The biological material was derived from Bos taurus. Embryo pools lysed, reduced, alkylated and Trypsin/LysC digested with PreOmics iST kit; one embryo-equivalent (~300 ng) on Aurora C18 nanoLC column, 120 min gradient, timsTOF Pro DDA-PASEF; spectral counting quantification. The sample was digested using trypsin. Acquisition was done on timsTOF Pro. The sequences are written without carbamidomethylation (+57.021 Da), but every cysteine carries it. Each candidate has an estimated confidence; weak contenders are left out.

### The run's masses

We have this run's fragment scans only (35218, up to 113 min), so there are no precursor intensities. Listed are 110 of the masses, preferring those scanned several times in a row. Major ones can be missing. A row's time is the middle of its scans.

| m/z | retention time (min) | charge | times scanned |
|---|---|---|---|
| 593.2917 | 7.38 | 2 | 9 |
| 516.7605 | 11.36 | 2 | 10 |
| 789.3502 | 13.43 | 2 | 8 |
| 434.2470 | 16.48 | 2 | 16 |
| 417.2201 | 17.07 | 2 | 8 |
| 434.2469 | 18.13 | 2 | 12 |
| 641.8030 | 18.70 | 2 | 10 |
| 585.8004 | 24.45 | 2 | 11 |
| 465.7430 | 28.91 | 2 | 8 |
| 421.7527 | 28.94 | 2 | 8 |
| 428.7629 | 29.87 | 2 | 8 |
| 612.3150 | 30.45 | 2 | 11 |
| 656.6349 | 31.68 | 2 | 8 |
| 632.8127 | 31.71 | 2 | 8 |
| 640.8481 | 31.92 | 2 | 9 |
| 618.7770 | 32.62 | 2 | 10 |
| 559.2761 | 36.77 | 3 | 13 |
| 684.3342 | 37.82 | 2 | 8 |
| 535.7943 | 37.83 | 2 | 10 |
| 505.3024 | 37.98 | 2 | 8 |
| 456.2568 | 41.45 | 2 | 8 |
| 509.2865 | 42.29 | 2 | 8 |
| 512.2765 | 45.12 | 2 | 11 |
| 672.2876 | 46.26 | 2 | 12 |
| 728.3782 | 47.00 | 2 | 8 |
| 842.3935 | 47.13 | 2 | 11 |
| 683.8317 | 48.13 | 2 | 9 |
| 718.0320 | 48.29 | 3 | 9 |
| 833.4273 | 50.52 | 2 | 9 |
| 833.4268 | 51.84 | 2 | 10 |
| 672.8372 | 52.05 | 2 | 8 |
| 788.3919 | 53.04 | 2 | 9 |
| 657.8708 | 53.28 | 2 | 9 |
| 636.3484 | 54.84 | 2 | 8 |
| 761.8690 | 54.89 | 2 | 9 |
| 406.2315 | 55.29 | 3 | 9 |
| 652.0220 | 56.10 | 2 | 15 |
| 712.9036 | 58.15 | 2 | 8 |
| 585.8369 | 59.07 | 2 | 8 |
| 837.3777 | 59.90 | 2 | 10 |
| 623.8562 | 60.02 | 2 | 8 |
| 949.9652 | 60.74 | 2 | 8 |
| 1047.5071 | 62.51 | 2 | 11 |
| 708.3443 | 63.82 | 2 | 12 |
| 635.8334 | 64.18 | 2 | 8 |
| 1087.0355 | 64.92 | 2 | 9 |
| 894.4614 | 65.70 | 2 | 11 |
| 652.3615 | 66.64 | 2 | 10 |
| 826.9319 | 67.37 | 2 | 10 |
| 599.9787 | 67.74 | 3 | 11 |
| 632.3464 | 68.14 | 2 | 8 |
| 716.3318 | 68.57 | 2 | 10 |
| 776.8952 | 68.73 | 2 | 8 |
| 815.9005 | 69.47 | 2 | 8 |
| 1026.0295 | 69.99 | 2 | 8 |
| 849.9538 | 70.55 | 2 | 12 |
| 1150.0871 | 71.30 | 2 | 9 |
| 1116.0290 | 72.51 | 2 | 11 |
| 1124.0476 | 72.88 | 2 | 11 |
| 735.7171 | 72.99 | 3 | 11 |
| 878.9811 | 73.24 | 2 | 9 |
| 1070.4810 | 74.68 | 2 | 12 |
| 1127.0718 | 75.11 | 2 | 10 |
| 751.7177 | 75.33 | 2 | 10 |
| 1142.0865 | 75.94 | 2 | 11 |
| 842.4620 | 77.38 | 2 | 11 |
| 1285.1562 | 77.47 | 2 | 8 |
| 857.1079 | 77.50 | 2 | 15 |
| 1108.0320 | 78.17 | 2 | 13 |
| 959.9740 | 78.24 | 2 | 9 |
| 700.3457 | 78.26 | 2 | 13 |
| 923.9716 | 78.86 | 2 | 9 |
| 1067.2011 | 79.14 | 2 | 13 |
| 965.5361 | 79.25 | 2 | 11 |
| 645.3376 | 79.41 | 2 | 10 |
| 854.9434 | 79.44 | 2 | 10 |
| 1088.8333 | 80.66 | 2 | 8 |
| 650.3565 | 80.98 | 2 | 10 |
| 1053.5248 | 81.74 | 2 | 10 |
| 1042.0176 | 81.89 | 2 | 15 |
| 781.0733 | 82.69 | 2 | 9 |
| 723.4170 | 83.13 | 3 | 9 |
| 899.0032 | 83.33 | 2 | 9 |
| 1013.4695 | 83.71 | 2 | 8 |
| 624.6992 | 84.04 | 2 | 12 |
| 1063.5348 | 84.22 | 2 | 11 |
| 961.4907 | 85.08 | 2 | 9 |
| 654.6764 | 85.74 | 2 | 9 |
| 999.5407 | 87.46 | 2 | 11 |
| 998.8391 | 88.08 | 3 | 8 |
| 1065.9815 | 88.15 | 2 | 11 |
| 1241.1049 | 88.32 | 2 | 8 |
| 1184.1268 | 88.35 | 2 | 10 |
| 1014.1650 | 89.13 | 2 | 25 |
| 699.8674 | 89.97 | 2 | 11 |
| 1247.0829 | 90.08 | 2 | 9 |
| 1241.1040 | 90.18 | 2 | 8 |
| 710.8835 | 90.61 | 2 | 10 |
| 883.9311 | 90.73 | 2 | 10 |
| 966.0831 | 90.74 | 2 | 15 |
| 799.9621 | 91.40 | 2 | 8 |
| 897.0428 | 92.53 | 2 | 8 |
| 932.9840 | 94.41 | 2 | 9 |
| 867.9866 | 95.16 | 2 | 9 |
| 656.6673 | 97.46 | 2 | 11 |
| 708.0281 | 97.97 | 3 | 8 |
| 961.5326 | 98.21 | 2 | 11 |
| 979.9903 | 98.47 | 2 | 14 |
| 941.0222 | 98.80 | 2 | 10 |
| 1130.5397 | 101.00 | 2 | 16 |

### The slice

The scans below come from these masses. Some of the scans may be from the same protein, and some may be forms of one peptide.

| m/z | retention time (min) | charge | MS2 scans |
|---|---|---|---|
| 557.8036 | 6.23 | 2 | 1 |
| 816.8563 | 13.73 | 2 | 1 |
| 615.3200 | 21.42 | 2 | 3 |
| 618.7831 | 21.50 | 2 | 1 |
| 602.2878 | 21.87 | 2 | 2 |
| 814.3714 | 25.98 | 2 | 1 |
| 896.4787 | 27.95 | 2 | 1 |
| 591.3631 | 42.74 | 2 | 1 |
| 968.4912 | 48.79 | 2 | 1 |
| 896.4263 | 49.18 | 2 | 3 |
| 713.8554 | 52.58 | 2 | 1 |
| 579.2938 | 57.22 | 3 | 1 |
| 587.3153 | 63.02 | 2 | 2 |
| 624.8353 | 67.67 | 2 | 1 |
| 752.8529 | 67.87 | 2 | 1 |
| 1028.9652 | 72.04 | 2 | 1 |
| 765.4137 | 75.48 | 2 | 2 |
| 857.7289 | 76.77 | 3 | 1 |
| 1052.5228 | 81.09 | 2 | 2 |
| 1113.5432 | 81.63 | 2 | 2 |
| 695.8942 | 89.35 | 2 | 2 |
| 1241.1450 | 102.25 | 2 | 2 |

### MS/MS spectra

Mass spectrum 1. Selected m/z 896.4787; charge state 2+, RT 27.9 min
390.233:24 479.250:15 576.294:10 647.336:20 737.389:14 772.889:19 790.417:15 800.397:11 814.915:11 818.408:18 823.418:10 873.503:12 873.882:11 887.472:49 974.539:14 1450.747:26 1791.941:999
Fragment annotation: {"y4": 390.233, "y6 +GE": 576.294, "y7 +A": 647.336, "y9 +LL": 873.503, "y10 +T": 974.539, "y14": 1450.747, "y15++ +E": 790.417, "b4": 479.250, "b7 +TTH": 818.408, "b14++": 737.389, "b15++ +A": 772.889, "b16++ +T": 823.418, "b7-H2O": 800.397, "parent-H2O++": 887.472, "parent": 1791.941}
Top hit: VLEHTTHTLLAGEAATK
Assignment confidence: very strong

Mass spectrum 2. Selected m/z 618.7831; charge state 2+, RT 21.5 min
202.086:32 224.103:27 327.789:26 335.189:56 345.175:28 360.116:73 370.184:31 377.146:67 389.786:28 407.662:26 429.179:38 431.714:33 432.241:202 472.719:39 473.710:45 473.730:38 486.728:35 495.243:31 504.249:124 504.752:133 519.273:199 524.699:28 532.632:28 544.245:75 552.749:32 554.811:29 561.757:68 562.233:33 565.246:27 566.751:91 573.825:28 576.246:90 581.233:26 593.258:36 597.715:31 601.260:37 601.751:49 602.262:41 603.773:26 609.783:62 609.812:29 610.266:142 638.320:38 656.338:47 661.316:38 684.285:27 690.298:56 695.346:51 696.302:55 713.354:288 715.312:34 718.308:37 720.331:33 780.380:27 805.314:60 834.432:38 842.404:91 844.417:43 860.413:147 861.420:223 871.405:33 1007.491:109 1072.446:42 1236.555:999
Fragment annotation: {"y3 +TSK": 335.189, "y4 +P": 432.241, "y5 +S": 519.273, "y6 +H": 656.338, "y7 +G": 713.354, "y8 +F": 860.413, "y9 +F": 1007.491, "y9++": 504.249, "y10++ +D": 561.757, "b3 +NDF": 377.146, "b5 +FG": 581.233, "b7 +HS": 805.314, "y6-H2O": 638.320, "y7-H2O": 695.346, "y8-H2O": 842.404, "y9-H2O++": 495.243, "y10-H2O++": 552.749, "b3-NH3": 360.116, "b10-H2O": 1072.446, "a2": 202.086, "parent-H2O++": 609.783, "parent-NH3++": 610.266, "parent": 1236.555, "y9++ 13C": 504.752}
Top hit: NDFFGHSPTSK
Assignment confidence: very strong

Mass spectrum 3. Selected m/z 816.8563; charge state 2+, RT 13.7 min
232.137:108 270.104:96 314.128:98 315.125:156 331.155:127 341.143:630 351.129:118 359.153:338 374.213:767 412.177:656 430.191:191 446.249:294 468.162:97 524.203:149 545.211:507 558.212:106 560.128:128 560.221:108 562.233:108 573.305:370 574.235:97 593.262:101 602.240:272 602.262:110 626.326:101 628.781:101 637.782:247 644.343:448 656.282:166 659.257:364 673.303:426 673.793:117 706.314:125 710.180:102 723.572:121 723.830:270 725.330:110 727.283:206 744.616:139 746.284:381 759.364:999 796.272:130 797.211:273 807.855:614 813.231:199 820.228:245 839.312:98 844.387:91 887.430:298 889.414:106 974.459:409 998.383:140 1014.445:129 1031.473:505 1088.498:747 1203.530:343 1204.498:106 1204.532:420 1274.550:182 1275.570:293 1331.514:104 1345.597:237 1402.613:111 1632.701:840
Fragment annotation: {"y2 +GR": 232.137, "y4 +AA": 374.213, "y6 +QA": 573.305, "y7 +A": 644.343, "y8 +D": 759.364, "y9 +Q": 887.430, "y10 +S": 974.459, "y11 +G": 1031.473, "y12 +G": 1088.498, "y13 +D": 1203.530, "y13++": 602.262, "y14 +A": 1274.550, "y14++": 637.782, "y15 +A": 1345.597, "y15++": 673.303, "y16++ +T": 723.830, "b4": 359.153, "b5 +A": 430.191, "b6 +D": 545.211, "b7 +G": 602.240, "b8 +G": 659.257, "b9 +S": 746.284, "y11-NH3": 1014.445, "y13-H2O++": 593.262, "y14-H2O++": 628.781, "b3-H2O": 270.104, "b4-H2O": 341.143, "b5-H2O": 412.177, "parent-H2O++": 807.855, "parent": 1632.701, "internal QDA": 315.125, "y13 13C": 1204.532}
Top hit: DATAADGGSQDAQAAAGR
Assignment confidence: very strong

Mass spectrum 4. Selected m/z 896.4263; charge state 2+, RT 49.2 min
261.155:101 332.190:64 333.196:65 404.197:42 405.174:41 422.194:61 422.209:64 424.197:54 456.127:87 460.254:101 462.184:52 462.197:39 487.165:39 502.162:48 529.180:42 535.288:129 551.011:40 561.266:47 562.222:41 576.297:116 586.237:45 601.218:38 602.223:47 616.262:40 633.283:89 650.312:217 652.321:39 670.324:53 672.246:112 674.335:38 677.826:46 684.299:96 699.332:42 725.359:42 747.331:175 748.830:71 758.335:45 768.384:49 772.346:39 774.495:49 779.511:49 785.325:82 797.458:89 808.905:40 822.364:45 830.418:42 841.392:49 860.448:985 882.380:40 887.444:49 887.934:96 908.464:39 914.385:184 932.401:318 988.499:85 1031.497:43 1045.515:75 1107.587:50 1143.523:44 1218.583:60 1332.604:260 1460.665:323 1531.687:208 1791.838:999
Fragment annotation: {"y3 +QM(ox)K": 422.209, "y4 +I": 535.288, "y5 +D": 650.312, "y7 +PI": 860.448, "y8 +Q": 988.499, "y9 +G": 1045.515, "y12 +DGD": 1332.604, "y13 +Q": 1460.665, "y14 +A": 1531.687, "b2 +IF": 261.155, "b3 +A": 332.190, "b4 +Q": 460.254, "b7 +DGD": 747.331, "b9 +GQ": 932.401, "y3-NH3": 405.174, "y5-NH3": 633.283, "y10-NH3": 1143.523, "b9-H2O": 914.385, "parent-H2O++": 887.444, "parent-NH3++": 887.934, "parent": 1791.838, "internal FAQD": 462.197}
Top hit: IFAQDGDGQPIDIQM(ox)K
Assignment confidence: very strong

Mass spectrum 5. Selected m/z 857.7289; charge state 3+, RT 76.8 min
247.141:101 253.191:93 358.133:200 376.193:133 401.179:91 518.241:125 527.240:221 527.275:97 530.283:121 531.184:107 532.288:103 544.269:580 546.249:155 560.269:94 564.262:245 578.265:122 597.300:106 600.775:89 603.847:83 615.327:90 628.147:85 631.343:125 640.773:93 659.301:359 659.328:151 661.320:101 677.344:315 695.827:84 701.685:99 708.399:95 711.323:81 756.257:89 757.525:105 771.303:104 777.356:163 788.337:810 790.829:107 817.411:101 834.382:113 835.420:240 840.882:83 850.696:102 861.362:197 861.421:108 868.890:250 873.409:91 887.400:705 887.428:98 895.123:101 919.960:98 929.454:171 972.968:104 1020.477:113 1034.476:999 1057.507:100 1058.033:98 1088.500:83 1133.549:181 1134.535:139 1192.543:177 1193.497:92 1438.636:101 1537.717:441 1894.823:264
Fragment annotation: {"y5": 544.269, "y6 +D": 659.301, "y7 +E": 788.337, "y8 +V": 887.400, "y9 +F": 1034.476, "y10 +V": 1133.549, "y16++": 868.890, "y18 +SA": 1894.823, "b5": 564.262, "b6 +I": 677.344, "b8 +SA": 835.420, "b10 +GQ": 1020.477, "b12 +GD": 1192.543, "b14 +VM(ox)": 1438.636, "b15 +V": 1537.717, "y5-NH3": 527.240, "y7-NH3": 771.303, "b5-H2O": 546.249, "b6-H2O": 659.328, "b8-H2O": 817.411, "internal VF": 247.141, "internal GQGD": 358.133}
Top hit: FTVDTISAGQGDVM(ox)VFVEDPEGNK
Assignment confidence: strong

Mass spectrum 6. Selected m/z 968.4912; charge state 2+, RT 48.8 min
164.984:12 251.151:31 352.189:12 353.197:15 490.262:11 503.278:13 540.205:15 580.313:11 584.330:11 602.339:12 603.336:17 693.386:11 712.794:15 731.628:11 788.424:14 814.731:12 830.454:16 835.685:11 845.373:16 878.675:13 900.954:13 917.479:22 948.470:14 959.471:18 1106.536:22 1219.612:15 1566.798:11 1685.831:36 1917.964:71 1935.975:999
Fragment annotation: {"y11": 1106.536, "y12 +L": 1219.612, "y16": 1685.831, "b2 +HL": 251.151, "b5 +THL": 602.339, "b7 +DL": 830.454, "b8 +S": 917.479, "y15-H2O": 1566.798, "b5-H2O": 584.330, "parent": 1935.975}
Top hit: HLTHLDLSSNSLDAAVSR
Assignment confidence: strong

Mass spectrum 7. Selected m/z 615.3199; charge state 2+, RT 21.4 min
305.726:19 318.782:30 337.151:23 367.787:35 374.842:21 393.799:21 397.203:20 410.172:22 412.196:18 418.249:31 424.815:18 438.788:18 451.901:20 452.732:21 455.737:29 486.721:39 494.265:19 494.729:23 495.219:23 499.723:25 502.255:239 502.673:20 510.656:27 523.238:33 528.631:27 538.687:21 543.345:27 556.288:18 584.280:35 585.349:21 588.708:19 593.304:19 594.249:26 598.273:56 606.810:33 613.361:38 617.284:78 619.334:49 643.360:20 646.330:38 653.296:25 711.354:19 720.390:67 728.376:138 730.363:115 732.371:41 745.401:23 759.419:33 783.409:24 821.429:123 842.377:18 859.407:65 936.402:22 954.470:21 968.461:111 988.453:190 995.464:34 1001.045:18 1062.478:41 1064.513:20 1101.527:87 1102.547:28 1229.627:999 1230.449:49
Fragment annotation: {"y4": 502.255, "y5 +D": 617.284, "y6 +L": 730.363, "y7 +E": 859.407, "y8 +E": 988.453, "y8++": 494.729, "y9 +L": 1101.527, "b5": 613.361, "b6 +D": 728.376, "b8 +PE": 954.470, "y7-NH3": 842.377, "b6-NH3": 711.354, "parent-NH3++": 606.810, "parent": 1229.627}
Top hit: KLEELDPETR
Assignment confidence: very strong
Likely interfering peptide: YVM(ox)TTTTLER [z=2] - b3 410.172, y5 619.334, y7 821.429, y8 968.461

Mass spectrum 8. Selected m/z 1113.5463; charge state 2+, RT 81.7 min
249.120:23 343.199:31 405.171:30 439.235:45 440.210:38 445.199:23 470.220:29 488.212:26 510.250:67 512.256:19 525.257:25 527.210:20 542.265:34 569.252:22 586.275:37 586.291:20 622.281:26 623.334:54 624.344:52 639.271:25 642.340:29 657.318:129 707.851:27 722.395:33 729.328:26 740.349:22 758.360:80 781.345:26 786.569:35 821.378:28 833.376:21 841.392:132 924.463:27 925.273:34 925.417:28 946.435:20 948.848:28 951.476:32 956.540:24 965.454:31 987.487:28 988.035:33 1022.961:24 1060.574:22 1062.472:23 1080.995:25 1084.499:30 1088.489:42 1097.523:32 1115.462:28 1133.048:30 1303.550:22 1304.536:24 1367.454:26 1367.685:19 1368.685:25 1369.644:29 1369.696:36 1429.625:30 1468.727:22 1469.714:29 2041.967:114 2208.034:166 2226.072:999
Fragment annotation: {"y4": 510.250, "y5 +L": 623.334, "y6 +V": 722.395, "y8 +MA": 924.463, "y12": 1367.685, "y13 +T": 1468.727, "y19": 2041.967, "b4": 343.199, "b6 +NE": 586.291, "b7 +A": 657.318, "b8 +T": 758.360, "b10 +TS": 946.435, "b5-H2O": 439.235, "b5-NH3": 440.210, "b6-NH3": 569.252, "b8-H2O": 740.349, "b9-H2O": 841.392, "parent": 2226.072, "internal DLQM": 488.212, "y12 13C": 1368.685, "y12 13C2": 1369.696}
Top hit: AIASNEATTSDLQMAVLSFEK
Assignment confidence: very strong

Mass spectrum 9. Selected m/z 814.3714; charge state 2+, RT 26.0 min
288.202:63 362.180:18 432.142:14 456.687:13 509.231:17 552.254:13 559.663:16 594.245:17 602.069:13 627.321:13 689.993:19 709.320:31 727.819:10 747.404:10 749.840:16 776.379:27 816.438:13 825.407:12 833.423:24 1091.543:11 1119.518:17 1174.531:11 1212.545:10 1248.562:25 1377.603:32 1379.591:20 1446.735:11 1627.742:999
Fragment annotation: {"y2 +LR": 288.202, "y7": 776.379, "y10 +DEV": 1119.518, "y11 +E": 1248.562, "y12 +E": 1377.603, "b4": 509.231, "b3-H2O": 362.180, "parent": 1627.742}
Top hit: HIEEDEVQSSADLR
Assignment confidence: strong

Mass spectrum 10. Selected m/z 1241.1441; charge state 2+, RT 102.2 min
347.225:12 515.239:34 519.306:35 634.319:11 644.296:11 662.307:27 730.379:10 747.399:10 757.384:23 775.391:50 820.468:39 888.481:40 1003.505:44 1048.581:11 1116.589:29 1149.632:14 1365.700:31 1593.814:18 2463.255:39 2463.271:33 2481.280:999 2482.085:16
Fragment annotation: {"y3 +SIK": 347.225, "y5 +TA": 519.306, "y8 +STL": 820.468, "y10 +DL": 1048.581, "y11 +T": 1149.632, "y13 +SE": 1365.700, "y15 +DI": 1593.814, "b6": 515.239, "b7 +F": 662.307, "b8 +L": 775.391, "b9 +L": 888.481, "b10 +D": 1003.505, "b11 +I": 1116.589, "b7-H2O": 644.296, "b8-H2O": 757.384, "a7": 634.319, "a8": 747.399, "parent": 2481.280}
Top hit: LGSAADFLLDISETDLSTLTASIK
Assignment confidence: strong

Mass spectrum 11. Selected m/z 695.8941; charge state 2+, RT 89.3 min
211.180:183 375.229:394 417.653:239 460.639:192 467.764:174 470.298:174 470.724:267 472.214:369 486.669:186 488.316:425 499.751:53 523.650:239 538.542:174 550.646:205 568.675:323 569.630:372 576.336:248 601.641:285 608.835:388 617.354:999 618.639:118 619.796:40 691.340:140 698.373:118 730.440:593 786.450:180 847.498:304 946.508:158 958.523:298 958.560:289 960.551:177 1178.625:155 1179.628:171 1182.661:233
Fragment annotation: {"y3 +SLR": 375.229, "y4 +L": 488.316, "y5 +E": 617.354, "y6 +L": 730.440, "y8 +DL": 958.560, "y10 +GY": 1178.625, "y4-H2O": 470.298, "y10 13C": 1179.628}
Top hit: VLGYDLLELSLR
Assignment confidence: very strong

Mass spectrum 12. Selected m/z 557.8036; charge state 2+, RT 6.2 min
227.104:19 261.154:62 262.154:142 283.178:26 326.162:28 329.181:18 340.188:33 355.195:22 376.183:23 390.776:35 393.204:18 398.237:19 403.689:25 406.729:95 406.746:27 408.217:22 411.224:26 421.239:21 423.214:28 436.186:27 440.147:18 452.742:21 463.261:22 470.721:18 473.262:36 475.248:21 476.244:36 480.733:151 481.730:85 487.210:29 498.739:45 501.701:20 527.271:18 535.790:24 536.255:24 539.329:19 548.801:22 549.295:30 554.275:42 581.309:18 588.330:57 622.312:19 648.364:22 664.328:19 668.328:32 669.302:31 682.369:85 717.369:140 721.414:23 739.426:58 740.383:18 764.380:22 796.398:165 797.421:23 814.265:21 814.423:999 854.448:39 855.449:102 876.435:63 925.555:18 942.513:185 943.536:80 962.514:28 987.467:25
Fragment annotation: {"y2 +NK": 261.154, "y3 +D": 376.183, "y4 +V": 475.248, "y5 +I": 588.330, "y6 +E": 717.369, "y7 +P": 814.423, "y8 +K": 942.513, "b4": 398.237, "b5 +E": 527.271, "b7 +IV": 739.426, "b8 +D": 854.448, "y7-H2O": 796.398, "b3-H2O": 283.178, "b7-H2O": 721.414, "b9-NH3++": 476.244, "parent-H2O++": 548.801, "parent-NH3++": 549.295, "internal KPE": 355.195, "internal PEIVD": 554.275}
Top hit: TAKPEIVDNK
Assignment confidence: very strong

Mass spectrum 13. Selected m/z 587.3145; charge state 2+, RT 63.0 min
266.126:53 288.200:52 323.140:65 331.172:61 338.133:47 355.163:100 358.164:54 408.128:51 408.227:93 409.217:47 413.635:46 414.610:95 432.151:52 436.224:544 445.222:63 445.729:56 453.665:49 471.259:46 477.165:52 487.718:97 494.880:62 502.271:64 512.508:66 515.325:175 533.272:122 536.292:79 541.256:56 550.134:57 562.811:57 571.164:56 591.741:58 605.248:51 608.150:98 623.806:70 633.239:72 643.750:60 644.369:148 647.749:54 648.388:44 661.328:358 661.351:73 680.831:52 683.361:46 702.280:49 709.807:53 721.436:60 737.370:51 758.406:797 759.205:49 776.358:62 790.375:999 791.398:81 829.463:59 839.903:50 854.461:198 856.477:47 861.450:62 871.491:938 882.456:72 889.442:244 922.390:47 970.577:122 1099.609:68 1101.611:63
Fragment annotation: {"y6": 661.351, "y7 +P": 758.406, "y8 +L": 871.491, "y8-NH3": 854.461}
Top hit: SNTLPSDVGRK
Assignment confidence: very weak

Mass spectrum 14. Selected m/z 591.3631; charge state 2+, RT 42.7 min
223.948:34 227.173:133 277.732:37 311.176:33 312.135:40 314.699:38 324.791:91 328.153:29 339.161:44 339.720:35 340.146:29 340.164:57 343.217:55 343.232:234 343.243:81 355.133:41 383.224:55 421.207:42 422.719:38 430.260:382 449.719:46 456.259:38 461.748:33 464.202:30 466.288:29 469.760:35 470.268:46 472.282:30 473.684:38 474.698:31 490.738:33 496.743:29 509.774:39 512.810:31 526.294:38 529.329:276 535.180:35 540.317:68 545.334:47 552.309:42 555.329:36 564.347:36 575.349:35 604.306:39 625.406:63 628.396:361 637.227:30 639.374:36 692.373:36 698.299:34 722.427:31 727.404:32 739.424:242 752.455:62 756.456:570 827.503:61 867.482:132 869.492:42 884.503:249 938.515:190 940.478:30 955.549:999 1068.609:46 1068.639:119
Fragment annotation: {"y3 +PVK": 343.232, "y4 +S": 430.260, "y5 +V": 529.329, "y6 +V": 628.396, "y6++": 314.699, "y7 +Q": 756.456, "y8 +Q": 884.503, "y9 +A": 955.549, "y10 +L": 1068.639, "b2 +LL": 227.173, "b7": 752.455, "y7-NH3": 739.424, "y8-NH3": 867.482, "y9-NH3": 938.515, "y9-NH3++": 469.760, "internal VVSP": 383.224}
Top hit: LLAQQVVSPVK
Assignment confidence: very strong

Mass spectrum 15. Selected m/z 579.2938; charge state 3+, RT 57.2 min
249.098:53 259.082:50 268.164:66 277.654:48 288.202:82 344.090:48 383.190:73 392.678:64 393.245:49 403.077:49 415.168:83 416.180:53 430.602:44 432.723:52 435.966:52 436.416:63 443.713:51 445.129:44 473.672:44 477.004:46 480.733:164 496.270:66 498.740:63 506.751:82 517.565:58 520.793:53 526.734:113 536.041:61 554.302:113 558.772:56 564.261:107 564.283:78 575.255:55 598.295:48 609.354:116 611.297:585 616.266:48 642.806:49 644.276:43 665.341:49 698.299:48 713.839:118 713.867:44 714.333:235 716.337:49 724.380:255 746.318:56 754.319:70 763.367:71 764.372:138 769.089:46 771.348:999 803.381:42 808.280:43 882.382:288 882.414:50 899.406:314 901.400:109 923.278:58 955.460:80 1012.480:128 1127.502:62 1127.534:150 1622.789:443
Fragment annotation: {"y2 +LR": 288.202, "y4 +EH": 554.302, "y4++": 277.654, "y5 +C": 714.333, "y6 +G": 771.348, "y7 +Q": 899.406, "y8 +I": 1012.480, "y8++": 506.751, "y9 +D": 1127.534, "y9++": 564.261, "y12++ +ADL": 713.839, "y13++ +V": 763.367, "y14 +P": 1622.789, "b5": 496.270, "b6 +L": 609.354, "b7 +D": 724.380, "y6-NH3": 754.319, "y7-NH3": 882.382, "y14-NH3++": 803.381, "b13-NH3++": 716.337, "internal PVA": 268.164, "internal PVAD": 383.190, "internal PVADLD": 611.297}
Top hit: LPVADLDIQGCEHLR
Assignment confidence: very strong

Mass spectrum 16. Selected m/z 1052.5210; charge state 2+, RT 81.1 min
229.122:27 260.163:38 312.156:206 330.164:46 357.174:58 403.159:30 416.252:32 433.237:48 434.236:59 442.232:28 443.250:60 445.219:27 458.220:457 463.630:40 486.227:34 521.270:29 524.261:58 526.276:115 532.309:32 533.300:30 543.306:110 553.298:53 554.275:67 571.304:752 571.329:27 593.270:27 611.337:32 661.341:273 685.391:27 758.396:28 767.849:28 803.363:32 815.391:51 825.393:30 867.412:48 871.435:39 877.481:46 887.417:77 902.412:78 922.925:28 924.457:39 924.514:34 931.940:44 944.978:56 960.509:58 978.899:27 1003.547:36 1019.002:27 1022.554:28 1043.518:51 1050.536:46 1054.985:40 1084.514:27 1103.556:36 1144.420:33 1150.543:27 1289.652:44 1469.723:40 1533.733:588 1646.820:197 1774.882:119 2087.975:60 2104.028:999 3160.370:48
Fragment annotation: {"y4": 433.237, "y5 +V": 532.309, "y6 +E": 661.341, "y12": 1289.652, "y14 +PM(ox)": 1533.733, "y15 +L": 1646.820, "y16 +Q": 1774.882, "b3 +DTL": 330.164, "b4 +Q": 458.220, "b5 +L": 571.304, "b7 +PM(ox)": 815.391, "b8 +S": 902.412, "b3-H2O": 312.156, "b5-H2O": 553.298, "b5-NH3": 554.275, "a5": 543.306, "parent-H2O++": 1043.518, "parent": 2104.028, "internal PM(ox)SA": 403.159}
Top hit: DTLQLPM(ox)SAEELVEVSQAK
Assignment confidence: strong

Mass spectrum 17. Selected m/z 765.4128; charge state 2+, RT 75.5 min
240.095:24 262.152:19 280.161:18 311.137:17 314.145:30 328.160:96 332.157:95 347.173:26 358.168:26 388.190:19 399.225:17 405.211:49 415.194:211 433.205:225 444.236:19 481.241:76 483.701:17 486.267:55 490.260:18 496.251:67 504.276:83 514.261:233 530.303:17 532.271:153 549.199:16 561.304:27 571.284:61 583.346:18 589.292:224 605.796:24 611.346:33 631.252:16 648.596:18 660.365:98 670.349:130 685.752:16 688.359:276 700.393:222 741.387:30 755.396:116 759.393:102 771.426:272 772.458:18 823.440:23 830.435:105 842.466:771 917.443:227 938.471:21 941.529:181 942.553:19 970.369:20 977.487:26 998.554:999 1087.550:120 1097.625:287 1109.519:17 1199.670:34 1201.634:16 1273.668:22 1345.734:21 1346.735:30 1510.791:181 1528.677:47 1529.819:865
Fragment annotation: {"y2 +SR": 262.152, "y4 +DL": 490.260, "y6 +PL": 700.393, "y7 +A": 771.426, "y8 +A": 842.466, "y9 +V": 941.529, "y10 +G": 998.554, "y11 +V": 1097.625, "y13 +FT": 1345.734, "b3 +SPF": 332.157, "b4 +T": 433.205, "b5 +V": 532.271, "b6 +G": 589.292, "b7 +V": 688.359, "b8 +A": 759.393, "b9 +A": 830.435, "b3-H2O": 314.145, "b4-H2O": 415.194, "b5-H2O": 514.261, "b6-H2O": 571.284, "b7-H2O": 670.349, "b8-H2O": 741.387, "a4": 405.211, "a5": 504.276, "a7": 660.365, "parent": 1529.819, "y13 13C": 1346.735}
Top hit: SPFTVGVAAPLDLSR
Assignment confidence: very strong
Likely interfering peptide: QGAAIGIPYFTAYR [z=2] - b4 328.160, b7 611.346, y7 917.443, y9 1087.550

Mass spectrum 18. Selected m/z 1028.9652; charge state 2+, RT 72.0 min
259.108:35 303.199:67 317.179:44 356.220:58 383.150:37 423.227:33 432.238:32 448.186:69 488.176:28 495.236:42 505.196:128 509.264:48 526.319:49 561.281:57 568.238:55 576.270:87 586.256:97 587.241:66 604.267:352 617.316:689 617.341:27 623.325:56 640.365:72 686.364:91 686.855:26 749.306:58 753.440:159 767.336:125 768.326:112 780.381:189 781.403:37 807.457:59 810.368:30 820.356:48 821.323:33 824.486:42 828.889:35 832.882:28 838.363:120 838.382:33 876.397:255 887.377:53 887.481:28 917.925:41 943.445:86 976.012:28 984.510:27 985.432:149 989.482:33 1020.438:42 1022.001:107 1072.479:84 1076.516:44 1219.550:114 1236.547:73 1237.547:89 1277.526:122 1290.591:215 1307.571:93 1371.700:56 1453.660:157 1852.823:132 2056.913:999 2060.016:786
Fragment annotation: {"y6": 617.316, "y7 +Y": 780.381, "y8 +Y": 943.445, "y9 +E": 1072.479, "y10 +F": 1219.550, "y11 +A": 1290.591, "y12 +Y": 1453.660, "y16": 1852.823, "b4": 448.186, "b5 +G": 505.196, "b6 +V": 604.267, "b7 +Y": 767.336, "b8 +A": 838.382, "b9 +F": 985.432, "b11 +EY": 1277.526, "y16-H2O++": 917.925, "b5-NH3": 488.176, "b6-H2O": 586.256, "b6-NH3": 587.241, "b7-H2O": 749.306, "b8-H2O": 820.356, "b8-NH3": 821.323, "a6": 576.270, "a8": 810.368, "parent-NH3++": 1020.438, "parent": 2056.913}
Top hit: GFQDGVYAFEYYPSTQGK
Assignment confidence: very strong

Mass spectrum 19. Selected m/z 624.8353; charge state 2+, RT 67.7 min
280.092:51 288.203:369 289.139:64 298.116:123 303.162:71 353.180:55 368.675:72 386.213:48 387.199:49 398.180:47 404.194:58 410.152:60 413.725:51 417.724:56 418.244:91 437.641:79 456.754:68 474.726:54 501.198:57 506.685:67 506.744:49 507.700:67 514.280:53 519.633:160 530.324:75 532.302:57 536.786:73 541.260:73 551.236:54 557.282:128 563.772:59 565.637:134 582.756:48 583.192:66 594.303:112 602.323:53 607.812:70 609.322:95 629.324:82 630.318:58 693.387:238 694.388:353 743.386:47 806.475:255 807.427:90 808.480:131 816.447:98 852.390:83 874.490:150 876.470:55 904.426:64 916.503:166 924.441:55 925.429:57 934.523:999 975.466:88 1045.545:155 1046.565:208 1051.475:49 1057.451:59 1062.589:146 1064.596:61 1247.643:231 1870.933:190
Fragment annotation: {"y2 +IR": 288.203, "y4 +LE": 530.324, "y5 +Y": 693.387, "y6 +L": 806.475, "y7 +Q": 934.523, "y8 +Q": 1062.589, "y7-H2O": 916.503, "y8-NH3": 1045.545, "b2-NH3": 298.116}
Top hit: WQQLYLEIR
Assignment confidence: very strong

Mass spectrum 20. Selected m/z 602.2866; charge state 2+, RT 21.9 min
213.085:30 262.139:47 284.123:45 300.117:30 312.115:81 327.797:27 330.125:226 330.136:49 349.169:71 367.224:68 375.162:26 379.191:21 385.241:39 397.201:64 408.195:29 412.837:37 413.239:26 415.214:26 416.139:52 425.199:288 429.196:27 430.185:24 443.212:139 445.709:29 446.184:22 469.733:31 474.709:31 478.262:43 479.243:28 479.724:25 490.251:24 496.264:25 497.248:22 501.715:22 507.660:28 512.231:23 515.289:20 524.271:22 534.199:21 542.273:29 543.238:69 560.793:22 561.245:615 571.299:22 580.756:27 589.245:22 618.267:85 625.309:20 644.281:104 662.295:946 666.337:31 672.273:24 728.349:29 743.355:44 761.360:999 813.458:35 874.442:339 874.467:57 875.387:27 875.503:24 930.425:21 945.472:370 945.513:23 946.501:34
Fragment annotation: {"y2 +DK": 262.139, "y3 +S": 349.169, "y5 +PD": 561.245, "y6 +T": 662.295, "y7 +V": 761.360, "y8 +L": 874.442, "y9 +A": 945.472, "b3 +EEA": 330.125, "b4 +L": 443.212, "b5 +V": 542.273, "y4-H2O": 446.184, "y5-H2O": 543.238, "y6-H2O": 644.281, "y7-H2O": 743.355, "b3-H2O": 312.115, "b4-H2O": 425.199, "b5-H2O": 524.271, "b6-H2O": 625.309, "a4": 415.214, "internal PD": 213.085, "internal PDS": 300.117, "internal ALVT": 385.241}
Top hit: EEALVTPDSDK
Assignment confidence: very strong

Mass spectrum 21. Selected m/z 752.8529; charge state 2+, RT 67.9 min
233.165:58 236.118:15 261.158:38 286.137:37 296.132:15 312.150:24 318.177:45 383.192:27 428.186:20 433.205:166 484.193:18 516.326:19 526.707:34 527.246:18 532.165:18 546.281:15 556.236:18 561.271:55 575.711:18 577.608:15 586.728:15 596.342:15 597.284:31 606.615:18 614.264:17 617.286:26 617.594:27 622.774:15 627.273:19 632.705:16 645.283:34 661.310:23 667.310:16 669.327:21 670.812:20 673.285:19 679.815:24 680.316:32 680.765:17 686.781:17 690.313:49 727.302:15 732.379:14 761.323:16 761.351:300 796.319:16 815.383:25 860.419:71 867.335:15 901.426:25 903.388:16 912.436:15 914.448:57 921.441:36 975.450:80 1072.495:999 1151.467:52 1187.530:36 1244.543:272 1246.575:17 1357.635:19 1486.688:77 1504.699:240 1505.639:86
Fragment annotation: {"y4": 561.271, "y5 +E": 690.313, "y6 +A": 761.351, "y7 +V": 860.419, "y8 +D": 975.450, "y9 +P": 1072.495, "y10 +D": 1187.530, "y11 +G": 1244.543, "y11++": 622.774, "y12 +L": 1357.635, "b2 +FL": 261.158, "b3 +G": 318.177, "b4 +D": 433.205, "b6 +PD": 645.283, "b8 +VA": 815.383, "y5-NH3": 673.285, "y11-NH3++": 614.264, "y12-NH3++": 670.812, "b6-H2O": 627.273, "a2": 233.165, "a6": 617.286, "parent": 1504.699, "internal LGD": 286.137, "internal LGDP": 383.192}
Top hit: FLGDPDVAEEAWR
Assignment confidence: very strong

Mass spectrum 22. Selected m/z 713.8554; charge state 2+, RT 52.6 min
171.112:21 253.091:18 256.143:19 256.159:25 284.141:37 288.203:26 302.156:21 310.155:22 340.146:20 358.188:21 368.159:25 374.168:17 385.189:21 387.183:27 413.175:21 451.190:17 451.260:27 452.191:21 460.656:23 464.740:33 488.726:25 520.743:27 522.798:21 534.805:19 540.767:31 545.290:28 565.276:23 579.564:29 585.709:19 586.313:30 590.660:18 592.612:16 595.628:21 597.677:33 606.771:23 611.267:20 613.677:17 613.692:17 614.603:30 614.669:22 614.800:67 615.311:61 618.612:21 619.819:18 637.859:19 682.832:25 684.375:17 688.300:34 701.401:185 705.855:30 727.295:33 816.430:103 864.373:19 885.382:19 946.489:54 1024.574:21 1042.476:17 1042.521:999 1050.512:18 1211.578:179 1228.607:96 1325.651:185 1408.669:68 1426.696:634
Fragment annotation: {"y2 +LR": 288.203, "y3 +Y": 451.260, "y5 +HI": 701.401, "y6 +D": 816.430, "y8 +PE": 1042.521, "y9 +W": 1228.607, "y9++": 614.800, "y10 +P": 1325.651, "b3 +TPW": 385.189, "b5 +PE": 611.267, "b8++ +DHI": 488.726, "y5-NH3": 684.375, "y9-NH3": 1211.578, "a2": 171.112, "parent": 1426.696, "internal DH": 253.091, "internal WPE": 413.175}
Top hit: TPWPEDHIYLR
Assignment confidence: very strong

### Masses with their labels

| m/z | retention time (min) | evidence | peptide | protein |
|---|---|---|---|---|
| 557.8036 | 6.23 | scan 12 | TAKPEIVDNK | FLNB |
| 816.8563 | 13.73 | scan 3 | DATAADGGSQDAQAAAGR | MCAT |
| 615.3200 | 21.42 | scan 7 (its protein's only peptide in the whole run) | KLEELDPETR | MRPL54 (rests on one peptide) |
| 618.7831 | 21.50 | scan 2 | NDFFGHSPTSK | a variant or close relative of HEXB |
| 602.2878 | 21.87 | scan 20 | EEALVTPDSDK | FLNB |
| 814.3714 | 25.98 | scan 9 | HIEEDEVQSSADLR | STX3 |
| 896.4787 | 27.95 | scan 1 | VLEHTTHTLLAGEAATK | AGA |
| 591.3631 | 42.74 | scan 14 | LLAQQVVSPVK | MCAT |
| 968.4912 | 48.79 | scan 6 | HLTHLDLSSNSLDAAVSR | NLRP13 |
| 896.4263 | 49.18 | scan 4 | IFAQDGDGQPIDIQM(ox)K | FLNB |
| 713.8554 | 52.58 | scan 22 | TPWPEDHIYLR | NLRP13 |
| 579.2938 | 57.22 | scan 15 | LPVADLDIQGCEHLR | NLRP13 |
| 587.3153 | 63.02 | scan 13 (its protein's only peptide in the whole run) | SNTLPSDVGRK (only a guess) | GRIP1, if the peptide is right (rests on one peptide) |
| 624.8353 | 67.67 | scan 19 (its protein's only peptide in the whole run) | WQQLYLEIR | PTPN2 (rests on one peptide) |
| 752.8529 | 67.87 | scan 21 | FLGDPDVAEEAWR | NLRP13 |
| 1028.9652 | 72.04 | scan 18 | GFQDGVYAFEYYPSTQGK | FLNB |
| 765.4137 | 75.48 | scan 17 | SPFTVGVAAPLDLSR | FLNB |
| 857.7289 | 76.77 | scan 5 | FTVDTISAGQGDVM(ox)VFVEDPEGNK | FLNB |
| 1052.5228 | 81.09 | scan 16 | DTLQLPM(ox)SAEELVEVSQAK | PUDP |
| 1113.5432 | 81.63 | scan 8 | AIASNEATTSDLQMAVLSFEK | UBA6 |
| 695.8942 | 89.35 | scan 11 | VLGYDLLELSLR | MCAT |
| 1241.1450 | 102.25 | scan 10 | LGSAADFLLDISETDLSTLTASIK | FLNB |

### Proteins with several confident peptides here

- Scans 3, 11 and 14: 3 peptides of Malonyl-CoA-acyl carrier protein transacylase, mitochondrial (MCAT, E1BPG0). These scans cover residues 136-153, 194-205 and 412-422 of its 482 residues.
- Scans 4, 5, 10, 12, 17, 18 and 20: 7 peptides of Filamin B (FLNB, E1BKX7). These scans cover residues 277-311, 505-522, 682-697, 932-946, 1802-1811 and 1951-1974 of its 2633 residues.
- Scans 6, 15, 21 and 22: 4 peptides of NLR family pyrin domain containing 13 (NLRP13, G3MYV6). These scans cover residues 143-153, 342-354, 602-616 and 730-747 of its 1089 residues.